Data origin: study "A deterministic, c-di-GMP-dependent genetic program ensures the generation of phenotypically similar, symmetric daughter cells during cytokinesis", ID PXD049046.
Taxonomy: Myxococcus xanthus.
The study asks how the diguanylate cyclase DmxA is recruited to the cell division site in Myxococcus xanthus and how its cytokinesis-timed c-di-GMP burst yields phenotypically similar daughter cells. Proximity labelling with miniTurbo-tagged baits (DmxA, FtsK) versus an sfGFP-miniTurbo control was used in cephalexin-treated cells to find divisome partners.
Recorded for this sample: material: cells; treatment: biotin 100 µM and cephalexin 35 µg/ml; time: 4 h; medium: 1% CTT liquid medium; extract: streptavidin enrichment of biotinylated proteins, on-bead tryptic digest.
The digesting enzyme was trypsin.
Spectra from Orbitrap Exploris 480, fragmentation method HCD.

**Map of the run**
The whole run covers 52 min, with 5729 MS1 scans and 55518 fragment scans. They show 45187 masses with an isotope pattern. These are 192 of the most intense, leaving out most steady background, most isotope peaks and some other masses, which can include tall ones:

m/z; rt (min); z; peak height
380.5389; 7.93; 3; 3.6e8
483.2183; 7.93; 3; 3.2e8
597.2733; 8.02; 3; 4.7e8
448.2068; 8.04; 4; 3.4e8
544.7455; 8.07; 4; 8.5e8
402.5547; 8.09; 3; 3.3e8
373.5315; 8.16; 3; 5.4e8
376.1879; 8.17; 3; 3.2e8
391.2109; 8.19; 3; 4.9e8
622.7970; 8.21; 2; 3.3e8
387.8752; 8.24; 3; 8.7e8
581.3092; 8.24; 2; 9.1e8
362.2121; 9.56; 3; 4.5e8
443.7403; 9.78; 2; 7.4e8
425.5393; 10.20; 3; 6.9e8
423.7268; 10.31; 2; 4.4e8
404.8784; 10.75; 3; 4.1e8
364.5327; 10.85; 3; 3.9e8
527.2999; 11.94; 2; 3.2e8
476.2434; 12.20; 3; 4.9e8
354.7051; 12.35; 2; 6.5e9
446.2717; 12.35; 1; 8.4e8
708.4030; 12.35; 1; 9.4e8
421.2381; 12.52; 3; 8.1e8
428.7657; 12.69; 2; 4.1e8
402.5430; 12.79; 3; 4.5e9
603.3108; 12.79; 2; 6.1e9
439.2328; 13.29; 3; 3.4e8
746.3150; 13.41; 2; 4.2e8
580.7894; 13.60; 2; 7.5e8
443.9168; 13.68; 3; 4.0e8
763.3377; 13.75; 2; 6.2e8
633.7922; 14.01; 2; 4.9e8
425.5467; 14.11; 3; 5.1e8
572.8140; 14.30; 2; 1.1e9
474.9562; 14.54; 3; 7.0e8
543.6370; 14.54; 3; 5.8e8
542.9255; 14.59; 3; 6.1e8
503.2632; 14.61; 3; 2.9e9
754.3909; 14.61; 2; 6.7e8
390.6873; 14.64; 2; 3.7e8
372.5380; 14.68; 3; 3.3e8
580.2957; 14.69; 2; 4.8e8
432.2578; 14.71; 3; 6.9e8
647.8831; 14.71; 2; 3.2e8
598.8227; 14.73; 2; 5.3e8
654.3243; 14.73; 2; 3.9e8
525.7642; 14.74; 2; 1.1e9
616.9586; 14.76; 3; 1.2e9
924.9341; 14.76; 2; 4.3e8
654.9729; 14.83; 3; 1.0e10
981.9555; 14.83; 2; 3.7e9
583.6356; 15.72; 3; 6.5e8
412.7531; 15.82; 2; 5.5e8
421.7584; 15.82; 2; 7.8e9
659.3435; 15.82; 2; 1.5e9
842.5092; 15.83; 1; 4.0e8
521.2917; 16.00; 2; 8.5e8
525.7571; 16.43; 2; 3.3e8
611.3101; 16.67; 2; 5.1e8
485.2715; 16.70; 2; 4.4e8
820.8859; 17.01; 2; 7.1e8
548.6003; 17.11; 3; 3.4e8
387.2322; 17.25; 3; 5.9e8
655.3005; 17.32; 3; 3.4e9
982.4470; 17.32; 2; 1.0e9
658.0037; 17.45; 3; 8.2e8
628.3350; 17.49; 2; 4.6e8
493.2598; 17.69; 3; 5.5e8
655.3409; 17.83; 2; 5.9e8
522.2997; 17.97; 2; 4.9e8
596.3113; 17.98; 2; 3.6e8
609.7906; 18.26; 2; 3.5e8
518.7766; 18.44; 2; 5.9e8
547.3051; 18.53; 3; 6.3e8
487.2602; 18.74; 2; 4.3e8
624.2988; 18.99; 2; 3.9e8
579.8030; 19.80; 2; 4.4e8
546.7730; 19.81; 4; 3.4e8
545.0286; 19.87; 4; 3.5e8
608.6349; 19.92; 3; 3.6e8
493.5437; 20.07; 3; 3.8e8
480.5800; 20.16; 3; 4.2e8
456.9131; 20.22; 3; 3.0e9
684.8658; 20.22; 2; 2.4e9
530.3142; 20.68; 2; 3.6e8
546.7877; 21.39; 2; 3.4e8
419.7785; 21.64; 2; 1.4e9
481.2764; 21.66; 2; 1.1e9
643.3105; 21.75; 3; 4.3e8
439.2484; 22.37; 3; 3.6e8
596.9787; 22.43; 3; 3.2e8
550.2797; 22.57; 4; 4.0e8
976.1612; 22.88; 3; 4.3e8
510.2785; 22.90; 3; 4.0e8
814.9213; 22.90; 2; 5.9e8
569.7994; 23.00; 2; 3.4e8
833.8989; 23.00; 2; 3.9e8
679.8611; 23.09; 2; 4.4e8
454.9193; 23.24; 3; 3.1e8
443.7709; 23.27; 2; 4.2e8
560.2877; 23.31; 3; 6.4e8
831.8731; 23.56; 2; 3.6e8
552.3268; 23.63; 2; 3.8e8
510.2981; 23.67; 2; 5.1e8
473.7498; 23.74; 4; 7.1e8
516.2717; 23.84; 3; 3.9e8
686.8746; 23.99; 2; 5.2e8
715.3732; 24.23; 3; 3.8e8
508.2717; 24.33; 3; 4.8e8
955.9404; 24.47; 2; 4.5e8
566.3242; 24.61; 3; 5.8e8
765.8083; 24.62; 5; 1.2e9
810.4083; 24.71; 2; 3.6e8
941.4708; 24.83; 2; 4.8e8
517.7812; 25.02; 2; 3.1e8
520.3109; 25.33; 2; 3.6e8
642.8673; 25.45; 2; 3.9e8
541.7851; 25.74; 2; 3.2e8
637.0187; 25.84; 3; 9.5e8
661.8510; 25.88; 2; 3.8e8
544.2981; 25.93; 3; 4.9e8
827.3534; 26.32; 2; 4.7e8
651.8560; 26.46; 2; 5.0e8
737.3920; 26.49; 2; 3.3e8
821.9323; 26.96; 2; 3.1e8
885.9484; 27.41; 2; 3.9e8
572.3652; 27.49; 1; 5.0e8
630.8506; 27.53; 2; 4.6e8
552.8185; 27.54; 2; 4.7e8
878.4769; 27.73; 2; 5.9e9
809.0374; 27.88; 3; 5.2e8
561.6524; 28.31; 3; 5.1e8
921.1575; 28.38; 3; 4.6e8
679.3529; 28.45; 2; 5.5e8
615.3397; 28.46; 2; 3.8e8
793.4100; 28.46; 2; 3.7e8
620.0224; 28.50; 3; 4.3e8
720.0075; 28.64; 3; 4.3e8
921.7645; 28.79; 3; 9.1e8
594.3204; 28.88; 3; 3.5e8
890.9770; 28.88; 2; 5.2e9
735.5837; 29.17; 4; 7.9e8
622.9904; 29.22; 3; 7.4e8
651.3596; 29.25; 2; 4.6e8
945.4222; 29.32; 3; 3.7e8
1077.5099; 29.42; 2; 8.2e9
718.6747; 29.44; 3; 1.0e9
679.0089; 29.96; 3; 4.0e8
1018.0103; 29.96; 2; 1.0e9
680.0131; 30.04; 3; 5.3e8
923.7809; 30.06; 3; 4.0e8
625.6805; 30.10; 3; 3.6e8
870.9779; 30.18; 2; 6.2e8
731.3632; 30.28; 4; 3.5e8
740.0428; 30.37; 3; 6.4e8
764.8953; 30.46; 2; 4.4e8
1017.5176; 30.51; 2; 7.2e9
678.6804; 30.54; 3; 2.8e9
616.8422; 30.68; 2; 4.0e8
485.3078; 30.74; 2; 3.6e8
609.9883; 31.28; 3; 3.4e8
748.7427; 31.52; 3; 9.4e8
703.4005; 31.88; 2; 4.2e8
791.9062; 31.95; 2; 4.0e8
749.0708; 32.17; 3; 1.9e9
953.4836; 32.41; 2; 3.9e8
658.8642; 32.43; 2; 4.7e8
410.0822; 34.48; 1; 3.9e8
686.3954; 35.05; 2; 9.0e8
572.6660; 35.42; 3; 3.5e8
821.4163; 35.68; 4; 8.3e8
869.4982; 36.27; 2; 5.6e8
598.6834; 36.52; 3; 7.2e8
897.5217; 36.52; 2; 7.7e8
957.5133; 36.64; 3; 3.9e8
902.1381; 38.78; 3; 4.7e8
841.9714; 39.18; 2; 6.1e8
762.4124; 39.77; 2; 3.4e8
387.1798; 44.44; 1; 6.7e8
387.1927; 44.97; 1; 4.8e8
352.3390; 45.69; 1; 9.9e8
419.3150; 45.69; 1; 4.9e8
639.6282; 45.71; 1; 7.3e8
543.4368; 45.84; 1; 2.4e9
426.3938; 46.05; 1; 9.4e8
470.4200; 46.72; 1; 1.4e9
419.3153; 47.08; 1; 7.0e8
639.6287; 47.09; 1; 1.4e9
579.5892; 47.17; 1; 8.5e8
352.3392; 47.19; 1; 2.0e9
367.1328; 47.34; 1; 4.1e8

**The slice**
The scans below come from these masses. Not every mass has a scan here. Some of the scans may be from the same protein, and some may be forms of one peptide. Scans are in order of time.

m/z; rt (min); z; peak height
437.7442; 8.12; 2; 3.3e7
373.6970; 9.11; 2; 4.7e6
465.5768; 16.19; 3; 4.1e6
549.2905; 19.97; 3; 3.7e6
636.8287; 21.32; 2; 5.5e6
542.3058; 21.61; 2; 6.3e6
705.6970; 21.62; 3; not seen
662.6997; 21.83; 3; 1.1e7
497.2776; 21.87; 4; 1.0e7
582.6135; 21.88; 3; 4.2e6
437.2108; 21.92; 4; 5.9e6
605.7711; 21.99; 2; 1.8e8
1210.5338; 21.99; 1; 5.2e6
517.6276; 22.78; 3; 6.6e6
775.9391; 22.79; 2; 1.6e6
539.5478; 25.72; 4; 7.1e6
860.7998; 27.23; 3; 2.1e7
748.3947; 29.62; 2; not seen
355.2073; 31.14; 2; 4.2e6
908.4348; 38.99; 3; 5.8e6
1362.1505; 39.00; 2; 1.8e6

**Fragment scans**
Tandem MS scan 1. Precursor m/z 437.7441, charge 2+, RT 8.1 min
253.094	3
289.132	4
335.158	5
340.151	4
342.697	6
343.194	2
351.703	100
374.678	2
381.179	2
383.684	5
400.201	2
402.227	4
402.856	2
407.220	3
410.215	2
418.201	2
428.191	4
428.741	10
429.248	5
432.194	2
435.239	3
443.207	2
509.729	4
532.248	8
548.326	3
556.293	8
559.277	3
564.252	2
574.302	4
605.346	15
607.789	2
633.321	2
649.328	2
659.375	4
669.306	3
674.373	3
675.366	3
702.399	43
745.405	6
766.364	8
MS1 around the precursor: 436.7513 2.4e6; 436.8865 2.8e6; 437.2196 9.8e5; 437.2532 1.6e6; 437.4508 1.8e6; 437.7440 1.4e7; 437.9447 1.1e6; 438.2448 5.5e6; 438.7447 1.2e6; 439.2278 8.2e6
Peak assignments:
y6++: 351.703
y6: 702.399
y5: 605.346
parent-H2O++: 428.741
internal PGLC(+57.02)K: 556.293
y7++: 402.227
internal C(+57.02)K: 289.132
y3: 435.239
y4: 548.326
y6-NH3++: 343.194
Ranking: {"ATPGLC(+57.02)KK": "almost certain, 99%"}
From: Putative zinc-finger domain-containing protein (BHS09_32455, A0AAE6G813)

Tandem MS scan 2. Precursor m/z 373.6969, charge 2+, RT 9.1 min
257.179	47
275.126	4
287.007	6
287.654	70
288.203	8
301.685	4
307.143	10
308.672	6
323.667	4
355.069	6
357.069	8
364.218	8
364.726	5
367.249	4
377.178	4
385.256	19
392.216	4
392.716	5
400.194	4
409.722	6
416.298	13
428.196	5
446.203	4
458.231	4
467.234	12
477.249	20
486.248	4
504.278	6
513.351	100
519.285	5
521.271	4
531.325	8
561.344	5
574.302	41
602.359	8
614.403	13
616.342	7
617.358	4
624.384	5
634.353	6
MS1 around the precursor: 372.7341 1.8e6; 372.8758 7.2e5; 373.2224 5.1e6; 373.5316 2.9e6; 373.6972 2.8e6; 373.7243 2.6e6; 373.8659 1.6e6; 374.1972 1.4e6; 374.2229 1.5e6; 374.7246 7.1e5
Relative to scan 1, this peptide measures about 128.09 Da lighter. Moved by the same mass, divided by the ion's charge: scan 1's y3 to 307.143 (y2 here), y5 to 477.249 (y4 here), y6 to 574.302 (y5 here), y6++ to 287.654 (y5++ here).
Peak assignments:
y5++: 287.654
y5: 574.302
y4: 477.249
y2: 307.143
internal PGLC(+57.02): 428.196
Ranking: {"ATPGLC(+57.02)K": "more likely than not, 80%", "another sequence or form": "less likely, 20%"}
From: Putative zinc-finger domain-containing protein (BHS09_32455, A0AAE6G813), if the peptide is right

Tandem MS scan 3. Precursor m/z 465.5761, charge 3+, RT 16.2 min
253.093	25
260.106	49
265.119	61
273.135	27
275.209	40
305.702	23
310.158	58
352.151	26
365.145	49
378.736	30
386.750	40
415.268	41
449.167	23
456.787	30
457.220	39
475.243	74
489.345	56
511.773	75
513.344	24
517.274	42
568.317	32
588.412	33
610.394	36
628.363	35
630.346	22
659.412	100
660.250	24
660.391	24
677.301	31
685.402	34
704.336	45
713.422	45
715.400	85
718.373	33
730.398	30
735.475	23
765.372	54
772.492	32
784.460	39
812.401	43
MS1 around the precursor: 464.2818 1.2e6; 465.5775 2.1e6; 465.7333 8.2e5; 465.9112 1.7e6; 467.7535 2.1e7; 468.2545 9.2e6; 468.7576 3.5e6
Peak assignments:
y9++: 511.773
b2: 260.106
y7: 812.401
y10++: 568.317
Ranking: {"MQLPLGAEDKHR": "highly likely, 90%"}
From: Elongation factor G 2 (fusA2, Q1D777)

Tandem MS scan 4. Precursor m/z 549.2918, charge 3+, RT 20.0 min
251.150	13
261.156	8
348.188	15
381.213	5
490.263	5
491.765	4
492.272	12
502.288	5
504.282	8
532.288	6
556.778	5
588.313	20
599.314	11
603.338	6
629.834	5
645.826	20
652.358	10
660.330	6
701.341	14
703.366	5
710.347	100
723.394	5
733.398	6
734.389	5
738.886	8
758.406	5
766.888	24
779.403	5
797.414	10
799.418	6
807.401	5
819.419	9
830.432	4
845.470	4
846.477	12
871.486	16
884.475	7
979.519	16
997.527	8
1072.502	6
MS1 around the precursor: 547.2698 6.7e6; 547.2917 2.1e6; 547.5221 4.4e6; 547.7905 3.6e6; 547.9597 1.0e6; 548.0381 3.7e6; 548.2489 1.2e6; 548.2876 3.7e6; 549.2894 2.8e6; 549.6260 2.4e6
Peak assignments:
y14++: 710.347
y15++: 766.888
y12++: 588.313
y13++: 645.826
y4: 348.188
y14-H2O++: 701.341
y6: 504.282
y3: 261.156
y7: 603.338
y8: 734.389
y10++: 502.288
y9-NH3: 830.432
Ranking: {"LIEDGDRIMVGVSGGK": "almost certain, 99%"}
From: tRNA-cytidine(32) 2-sulfurtransferase (ttcA, Q1CZQ8)

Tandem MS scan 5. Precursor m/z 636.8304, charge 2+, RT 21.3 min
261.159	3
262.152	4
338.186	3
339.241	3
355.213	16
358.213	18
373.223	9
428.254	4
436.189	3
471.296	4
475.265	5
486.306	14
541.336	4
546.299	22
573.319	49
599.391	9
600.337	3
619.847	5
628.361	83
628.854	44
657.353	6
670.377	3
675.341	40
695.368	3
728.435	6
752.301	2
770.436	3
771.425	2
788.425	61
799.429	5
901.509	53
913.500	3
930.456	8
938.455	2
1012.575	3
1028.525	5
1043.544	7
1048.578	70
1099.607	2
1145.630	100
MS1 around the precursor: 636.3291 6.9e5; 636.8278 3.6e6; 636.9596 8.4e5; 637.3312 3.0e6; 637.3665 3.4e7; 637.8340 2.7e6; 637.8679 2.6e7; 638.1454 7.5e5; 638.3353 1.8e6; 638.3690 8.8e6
Peak assignments:
b8: 930.456
b9: 1043.544
y6: 657.353
y9: 1028.525
y5: 600.337
y7: 770.436
Ranking: {"LMEELGKEIPN": "more likely than not, 75%", "another sequence or form": "less likely, 25%"}
From: tRNA-cytidine(32) 2-sulfurtransferase (ttcA, Q1CZQ8), if the peptide is right

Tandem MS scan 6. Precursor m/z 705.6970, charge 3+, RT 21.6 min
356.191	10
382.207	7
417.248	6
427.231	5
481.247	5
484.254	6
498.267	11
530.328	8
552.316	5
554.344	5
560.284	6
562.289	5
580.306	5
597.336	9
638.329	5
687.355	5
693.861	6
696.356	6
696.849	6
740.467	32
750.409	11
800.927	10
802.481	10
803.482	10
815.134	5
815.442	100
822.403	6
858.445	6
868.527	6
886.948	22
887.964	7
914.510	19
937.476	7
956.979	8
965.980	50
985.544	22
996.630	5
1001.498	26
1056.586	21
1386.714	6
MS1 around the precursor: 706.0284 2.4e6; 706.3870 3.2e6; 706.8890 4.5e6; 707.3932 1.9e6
Peak assignments:
y17++: 965.980
y6: 740.467
y18++: 1001.498
y15++: 886.948
y12++: 750.409
y13++: 800.927
y17-H2O++: 956.979
y4: 530.328
y16++: 937.476
b5-H2O: 382.207
y14++: 858.445
y11++: 693.861
y7: 868.527
y3: 417.248
y11: 1386.714
y8: 996.630
Ranking: {"LAGTGDTLC(+57.02)DDKQPIILER": "almost certain, 99%"}
From: Elongation factor G 2 (fusA2, Q1D777)
Further peaks fit a co-eluting peptide: LGGQAAVPGVAGTWK, charge 2, m/z 706.39; its peaks: b5 427.231, b6 498.267, b7 597.336, y8 815.442, y9 914.510, y11 1056.586

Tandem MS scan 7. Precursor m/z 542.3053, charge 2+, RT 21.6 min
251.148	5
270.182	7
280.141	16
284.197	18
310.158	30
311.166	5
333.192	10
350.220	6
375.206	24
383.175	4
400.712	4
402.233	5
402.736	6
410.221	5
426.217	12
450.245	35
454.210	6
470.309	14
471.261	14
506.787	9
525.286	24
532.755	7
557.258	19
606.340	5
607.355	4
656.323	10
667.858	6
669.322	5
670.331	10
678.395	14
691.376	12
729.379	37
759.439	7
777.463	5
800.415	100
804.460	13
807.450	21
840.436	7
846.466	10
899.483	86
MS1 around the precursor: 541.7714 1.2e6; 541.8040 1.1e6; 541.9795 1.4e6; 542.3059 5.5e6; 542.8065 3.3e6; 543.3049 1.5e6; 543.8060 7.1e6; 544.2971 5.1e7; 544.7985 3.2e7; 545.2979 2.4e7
Peak assignments:
y5: 800.415
y6: 899.483
y4: 729.379
y6++: 450.245
y3: 375.206
internal VAK(+226.08): 525.286
internal AK(+226.08)M: 557.258
b3: 284.197
internal AK(+226.08): 426.217
internal VAK(+226.08)M: 656.323
y7++: 506.787
y5++: 400.712
Ranking: {"ALVAK(+226.08)MPK": "highly likely, 85%", "another sequence or form": "less likely, 15%"}
From: Putative zinc-finger domain-containing protein (BHS09_32455, A0AAE6G813)

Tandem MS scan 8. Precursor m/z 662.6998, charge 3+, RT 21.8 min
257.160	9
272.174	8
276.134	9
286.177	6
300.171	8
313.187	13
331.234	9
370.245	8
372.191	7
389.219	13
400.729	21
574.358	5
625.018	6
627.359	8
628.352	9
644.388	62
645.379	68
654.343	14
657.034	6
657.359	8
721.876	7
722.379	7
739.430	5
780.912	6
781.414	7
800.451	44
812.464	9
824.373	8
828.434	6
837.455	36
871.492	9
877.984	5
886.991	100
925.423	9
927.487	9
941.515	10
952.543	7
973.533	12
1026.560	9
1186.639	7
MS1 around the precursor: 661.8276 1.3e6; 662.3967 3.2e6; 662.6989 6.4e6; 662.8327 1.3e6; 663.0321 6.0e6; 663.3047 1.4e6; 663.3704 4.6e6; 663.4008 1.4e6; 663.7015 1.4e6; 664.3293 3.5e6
Peak assignments:
y15++: 886.991
y7: 800.451
y14++: 837.455
y7++: 400.729
y11++: 654.343
b3: 313.187
y3: 331.234
y8: 871.492
b10: 1186.639
y13++ iso1: 781.414
b8: 952.543
b14++: 828.434
y13++: 780.912
parent-NH3+++: 657.034
y15-H2O++: 877.984
y5: 574.358
Ranking: {"NVVIRPLC(+57.02)YAPEKDIAK": "almost certain, 98%"}
From: tRNA-cytidine(32) 2-sulfurtransferase (ttcA, Q1CZQ8)

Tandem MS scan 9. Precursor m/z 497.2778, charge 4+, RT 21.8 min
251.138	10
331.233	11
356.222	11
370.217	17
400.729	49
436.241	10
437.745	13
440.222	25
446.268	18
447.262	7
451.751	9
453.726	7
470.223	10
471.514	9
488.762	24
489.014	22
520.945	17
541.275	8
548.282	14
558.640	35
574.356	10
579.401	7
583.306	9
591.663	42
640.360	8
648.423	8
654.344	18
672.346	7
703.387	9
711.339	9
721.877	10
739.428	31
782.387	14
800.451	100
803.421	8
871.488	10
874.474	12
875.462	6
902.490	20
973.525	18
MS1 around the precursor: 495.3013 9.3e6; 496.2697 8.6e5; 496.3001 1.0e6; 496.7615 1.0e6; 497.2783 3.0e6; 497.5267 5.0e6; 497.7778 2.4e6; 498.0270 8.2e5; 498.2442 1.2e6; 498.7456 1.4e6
Same neutral mass as scan 8, at another charge and at about the same time. Shared peaks include that scan's y3, y5, y7, y7++ and y8.
Peak assignments:
y7: 800.451
y7++: 400.729
y15+++: 591.663
y14+++: 558.640
internal PEKDIA: 654.344
y13+++: 520.945
y3: 331.233
internal PEKD: 470.223
y5: 574.356
y8: 871.488
internal PEKDI: 583.306
Ranking: {"NVVIRPLC(+57.02)YAPEKDIAK": "almost certain, 99%"}
From: tRNA-cytidine(32) 2-sulfurtransferase (ttcA, Q1CZQ8)

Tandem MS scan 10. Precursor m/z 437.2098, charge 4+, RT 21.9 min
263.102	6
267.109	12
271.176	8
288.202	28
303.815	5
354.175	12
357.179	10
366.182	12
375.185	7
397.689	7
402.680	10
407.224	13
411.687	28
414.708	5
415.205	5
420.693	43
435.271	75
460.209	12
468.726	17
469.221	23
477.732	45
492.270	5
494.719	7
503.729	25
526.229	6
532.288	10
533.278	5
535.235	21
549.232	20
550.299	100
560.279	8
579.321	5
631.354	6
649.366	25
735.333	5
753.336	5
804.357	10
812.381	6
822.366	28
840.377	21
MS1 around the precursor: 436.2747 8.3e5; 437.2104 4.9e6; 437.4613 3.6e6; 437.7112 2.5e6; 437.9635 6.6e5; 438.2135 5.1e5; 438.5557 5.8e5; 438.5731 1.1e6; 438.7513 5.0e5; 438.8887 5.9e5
Peak assignments:
y4: 550.299
y3: 435.271
b7++: 420.693
y2: 288.202
b7-H2O++: 411.687
b7-H2O: 822.366
y5: 649.366
b8++: 469.221
b7: 840.377
b9++: 549.232
b2: 267.109
b8-H2O++: 460.209
y4-H2O: 532.288
y2-NH3: 271.176
a7: 812.381
internal DF: 263.102
y5-H2O: 631.354
y4-NH3: 533.278
b6-H2O: 735.333
b6: 753.336
Ranking: {"EHLRGC(+57.02)SPC(+57.02)VDFLR": "almost certain, 99%"}
From: Putative zinc-finger domain-containing protein (BHS09_32455, A0AAE6G813)

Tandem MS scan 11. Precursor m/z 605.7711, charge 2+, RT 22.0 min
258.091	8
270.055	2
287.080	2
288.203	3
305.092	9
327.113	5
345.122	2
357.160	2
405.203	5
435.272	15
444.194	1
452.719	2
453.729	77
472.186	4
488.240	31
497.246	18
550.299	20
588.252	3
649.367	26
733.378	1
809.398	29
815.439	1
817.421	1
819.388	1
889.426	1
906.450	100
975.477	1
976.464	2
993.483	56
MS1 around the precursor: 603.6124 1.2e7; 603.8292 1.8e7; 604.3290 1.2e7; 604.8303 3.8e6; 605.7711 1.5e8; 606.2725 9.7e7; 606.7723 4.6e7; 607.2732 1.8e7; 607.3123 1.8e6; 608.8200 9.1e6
Compared with scan 10, this peptide measures about 535.28 Da lighter. Recurring here: scan 10's y2, y3, y4 and y5. Shifted by that mass: that scan's b7 to 305.092 (b3 here).
Peak assignments:
y7: 906.450
y7++: 453.729
y8: 993.483
y8-H2O++: 488.240
y6: 809.398
y5: 649.367
y4: 550.299
y8++: 497.246
y3: 435.272
b3: 305.092
internal PC(+57.02): 258.091
y6++: 405.203
internal C(+57.02)SP-H2O: 327.113
internal PC(+57.02)VD: 472.186
y2: 288.203
y8-NH3: 976.464
internal PC(+57.02)V: 357.160
internal C(+57.02)SP: 345.122
b3-H2O: 287.080
y7-NH3: 889.426
internal SPC(+57.02)V: 444.194
y8-H2O: 975.477
Ranking: {"GC(+57.02)SPC(+57.02)VDFLR": "almost certain, 99%"}
From: Putative zinc-finger domain-containing protein (BHS09_32455, A0AAE6G813)

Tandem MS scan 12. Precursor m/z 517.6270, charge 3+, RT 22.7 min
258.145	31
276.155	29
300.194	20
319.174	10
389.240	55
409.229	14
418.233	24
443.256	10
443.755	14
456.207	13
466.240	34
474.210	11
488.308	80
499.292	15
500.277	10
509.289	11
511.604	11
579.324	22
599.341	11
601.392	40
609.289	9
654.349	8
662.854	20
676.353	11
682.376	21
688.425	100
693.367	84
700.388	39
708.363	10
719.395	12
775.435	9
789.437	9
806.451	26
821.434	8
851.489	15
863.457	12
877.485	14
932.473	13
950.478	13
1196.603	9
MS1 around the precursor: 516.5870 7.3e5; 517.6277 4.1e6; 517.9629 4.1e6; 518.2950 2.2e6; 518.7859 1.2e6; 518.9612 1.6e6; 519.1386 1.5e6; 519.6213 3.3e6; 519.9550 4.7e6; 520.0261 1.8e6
Peak assignments:
y6: 688.425
y4: 488.308
y3: 389.240
y5: 601.392
b6: 700.388
y2-H2O: 258.145
y2: 276.155
b6-H2O: 682.376
internal SIV: 300.194
y11++: 662.854
y7: 851.489
b8: 950.478
b8-H2O: 932.473
y12++: 719.395
b7: 863.457
b5: 599.341
y10: 1196.603
Ranking: {"LLKEDTYSIVLEK": "almost certain, 99%"}
From: tRNA-cytidine(32) 2-sulfurtransferase (ttcA, Q1CZQ8)

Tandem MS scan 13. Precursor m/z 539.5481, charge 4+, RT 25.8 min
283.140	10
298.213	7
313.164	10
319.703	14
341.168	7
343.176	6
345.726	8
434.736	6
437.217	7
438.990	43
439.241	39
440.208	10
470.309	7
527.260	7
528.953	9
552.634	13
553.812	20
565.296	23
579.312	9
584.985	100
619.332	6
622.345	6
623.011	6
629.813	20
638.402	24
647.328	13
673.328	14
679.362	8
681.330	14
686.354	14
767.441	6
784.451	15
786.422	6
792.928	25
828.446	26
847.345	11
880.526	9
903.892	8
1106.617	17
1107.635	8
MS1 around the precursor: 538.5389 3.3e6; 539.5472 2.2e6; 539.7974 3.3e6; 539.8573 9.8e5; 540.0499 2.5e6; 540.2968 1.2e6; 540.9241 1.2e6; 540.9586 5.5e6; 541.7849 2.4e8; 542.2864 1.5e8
Peak assignments:
y10++: 565.296
y11++: 629.813
b8: 784.451
b7-NH3++: 319.703
y12++: 686.354
b9-NH3: 880.526
b8-NH3: 767.441
Ranking: {"KLTAAGLEIEGMERPAEALR": "about even, 60%", "another sequence or form": "about even, 40%"}
From: Phenylalanine--tRNA ligase beta subunit (pheT, A0A7Y4MQ51), if the peptide is right

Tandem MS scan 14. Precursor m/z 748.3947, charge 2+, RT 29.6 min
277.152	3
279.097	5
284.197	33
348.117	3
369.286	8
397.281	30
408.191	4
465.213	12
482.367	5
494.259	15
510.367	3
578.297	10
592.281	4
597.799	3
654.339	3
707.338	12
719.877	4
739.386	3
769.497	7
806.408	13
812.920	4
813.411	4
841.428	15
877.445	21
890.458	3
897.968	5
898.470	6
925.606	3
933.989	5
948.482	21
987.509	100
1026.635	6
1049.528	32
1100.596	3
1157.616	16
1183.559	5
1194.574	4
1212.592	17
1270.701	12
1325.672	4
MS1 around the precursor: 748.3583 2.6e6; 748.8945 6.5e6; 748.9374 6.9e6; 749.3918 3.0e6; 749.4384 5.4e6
Peak assignments:
b3: 284.197
y10: 1049.528
y9: 948.482
y8: 877.445
y11: 1212.592
y7: 806.408
y6: 707.338
y4: 465.213
y5: 578.297
y12: 1325.672
y3: 408.191
y13++: 719.877
y11-H2O: 1194.574
y12-H2O++: 654.339
parent-H2O++: 739.386
internal LY: 277.152
y11-H2O++: 597.799
Ranking: {"GILYTAAVELGC(+57.02)TK": "almost certain, 99%"}
From: tRNA-cytidine(32) 2-sulfurtransferase (ttcA, Q1CZQ8)
Further peaks fit a co-eluting peptide: IIIGIPSGITEVER, charge 2, m/z 748.94; its peaks: b4 397.281, b5 510.367, y8 890.458, y9 987.509, y10 1100.596, y11 1157.616, y12 1270.701

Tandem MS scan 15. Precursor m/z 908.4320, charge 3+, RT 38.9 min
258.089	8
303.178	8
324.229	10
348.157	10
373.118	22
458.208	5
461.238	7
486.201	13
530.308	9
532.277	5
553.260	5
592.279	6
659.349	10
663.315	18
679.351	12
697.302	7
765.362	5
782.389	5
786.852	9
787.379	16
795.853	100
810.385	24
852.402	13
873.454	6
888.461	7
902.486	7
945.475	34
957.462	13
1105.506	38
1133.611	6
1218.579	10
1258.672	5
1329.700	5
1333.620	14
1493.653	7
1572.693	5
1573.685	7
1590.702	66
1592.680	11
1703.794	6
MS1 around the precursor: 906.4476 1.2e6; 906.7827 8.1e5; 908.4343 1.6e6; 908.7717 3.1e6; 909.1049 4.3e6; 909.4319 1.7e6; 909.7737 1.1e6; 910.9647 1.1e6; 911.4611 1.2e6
Peak assignments:
y13++: 795.853
y13: 1590.702
y9: 1105.506
y8: 945.475
b7: 810.385
internal PC(+57.02)D: 373.118
b6: 663.315
y11: 1333.620
y16++: 957.462
internal IPC(+57.02)D: 486.201
y14++: 852.402
y5: 659.349
y10: 1218.579
internal PII: 324.229
b3: 348.157
y4: 530.308
y13-H2O++: 786.852
y2: 303.178
internal PC(+57.02): 258.089
y7: 888.461
y13-NH3: 1573.685
y12: 1493.653
b4: 461.238
b5: 592.279
b10: 1133.611
y14: 1703.794
y9++: 553.260
y13-H2O: 1572.693
a7: 782.389
Ranking: {"FAELMAFPIIPC(+57.02)DLC(+57.02)GTQENLQR": "highly likely, 90%"}
From: tRNA-cytidine(32) 2-sulfurtransferase (ttcA, Q1CZQ8)

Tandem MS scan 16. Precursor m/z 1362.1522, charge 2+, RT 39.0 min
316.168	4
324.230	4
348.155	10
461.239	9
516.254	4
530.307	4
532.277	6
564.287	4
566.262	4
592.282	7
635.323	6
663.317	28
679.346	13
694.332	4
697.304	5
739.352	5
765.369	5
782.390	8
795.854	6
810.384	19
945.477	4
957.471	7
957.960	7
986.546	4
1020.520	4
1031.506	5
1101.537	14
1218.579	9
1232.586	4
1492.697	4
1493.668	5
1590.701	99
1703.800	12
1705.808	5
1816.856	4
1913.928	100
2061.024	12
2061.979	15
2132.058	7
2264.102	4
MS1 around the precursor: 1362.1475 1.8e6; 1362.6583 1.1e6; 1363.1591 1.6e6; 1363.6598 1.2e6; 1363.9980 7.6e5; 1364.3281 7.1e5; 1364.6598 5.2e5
Same neutral mass as scan 15, in a different charge state and at about the same time. Recurring here: that scan's y4, y8, y10, y12, y13, y13++, y14 and y16++.
Peak assignments:
y16: 1913.928
y13: 1590.701
b6: 663.317
b7: 810.384
y17: 2061.024
y14: 1703.800
b3: 348.155
b4: 461.239
y10: 1218.579
a7: 782.390
y16++: 957.471
b5: 592.282
y18: 2132.058
a6: 635.323
y13++: 795.854
y12: 1493.668
internal PII: 324.230
y15: 1816.856
y8: 945.477
internal LMA: 316.168
a5: 564.287
b9: 1020.520
y4: 530.307
Ranking: {"FAELMAFPIIPC(+57.02)DLC(+57.02)GTQENLQR": "almost certain, 99%"}
From: tRNA-cytidine(32) 2-sulfurtransferase (ttcA, Q1CZQ8)

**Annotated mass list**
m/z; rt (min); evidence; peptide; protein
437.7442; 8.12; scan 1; ATPGLC(+57.02)KK; Putative zinc-finger domain-containing protein (A0AAE6G813)
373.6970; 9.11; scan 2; ATPGLC(+57.02)K (uncertain); Putative zinc-finger domain-containing protein (A0AAE6G813), if the peptide is right
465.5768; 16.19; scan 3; MQLPLGAEDKHR; fusA2
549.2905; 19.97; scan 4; LIEDGDRIMVGVSGGK; ttcA
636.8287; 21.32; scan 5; LMEELGKEIPN (uncertain); ttcA, if the peptide is right
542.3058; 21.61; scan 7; ALVAK(+226.08)MPK; Putative zinc-finger domain-containing protein (A0AAE6G813)
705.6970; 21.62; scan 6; LAGTGDTLC(+57.02)DDKQPIILER; fusA2
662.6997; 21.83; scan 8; NVVIRPLC(+57.02)YAPEKDIAK; ttcA
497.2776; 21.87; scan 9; NVVIRPLC(+57.02)YAPEKDIAK; ttcA
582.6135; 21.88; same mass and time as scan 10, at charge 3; EHLRGC(+57.02)SPC(+57.02)VDFLR; Putative zinc-finger domain-containing protein (A0AAE6G813)
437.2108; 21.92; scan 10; EHLRGC(+57.02)SPC(+57.02)VDFLR; Putative zinc-finger domain-containing protein (A0AAE6G813)
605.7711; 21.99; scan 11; GC(+57.02)SPC(+57.02)VDFLR; Putative zinc-finger domain-containing protein (A0AAE6G813)
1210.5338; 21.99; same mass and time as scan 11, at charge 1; GC(+57.02)SPC(+57.02)VDFLR; Putative zinc-finger domain-containing protein (A0AAE6G813)
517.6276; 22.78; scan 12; LLKEDTYSIVLEK; ttcA
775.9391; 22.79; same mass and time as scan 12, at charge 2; LLKEDTYSIVLEK; ttcA
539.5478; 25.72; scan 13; KLTAAGLEIEGMERPAEALR (uncertain); pheT, if the peptide is right
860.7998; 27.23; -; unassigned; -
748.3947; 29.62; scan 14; GILYTAAVELGC(+57.02)TK; ttcA
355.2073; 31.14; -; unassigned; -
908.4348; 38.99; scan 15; FAELMAFPIIPC(+57.02)DLC(+57.02)GTQENLQR; ttcA
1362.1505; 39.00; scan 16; FAELMAFPIIPC(+57.02)DLC(+57.02)GTQENLQR; ttcA

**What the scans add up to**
- Scans 1, 7, 10 and 11: 4 peptides of Putative zinc-finger domain-containing protein (BHS09_32455, A0AAE6G813). These scans cover residues 29-42 and 46-61 of its 79 residues. Scan 2 may belong here too.
- Scans 3 and 6: 2 peptides of Elongation factor G 2 (fusA2, Q1D777). These scans cover residues 166-177 and 387-405 of its 691 residues.
- Scans 4, 8, 9, 12, 14, 15 and 16: 5 peptides of tRNA-cytidine(32) 2-sulfurtransferase (ttcA, Q1CZQ8). These scans cover residues 28-43, 95-107, 124-137 and 175-214 of its 284 residues. Scan 5 may belong here too.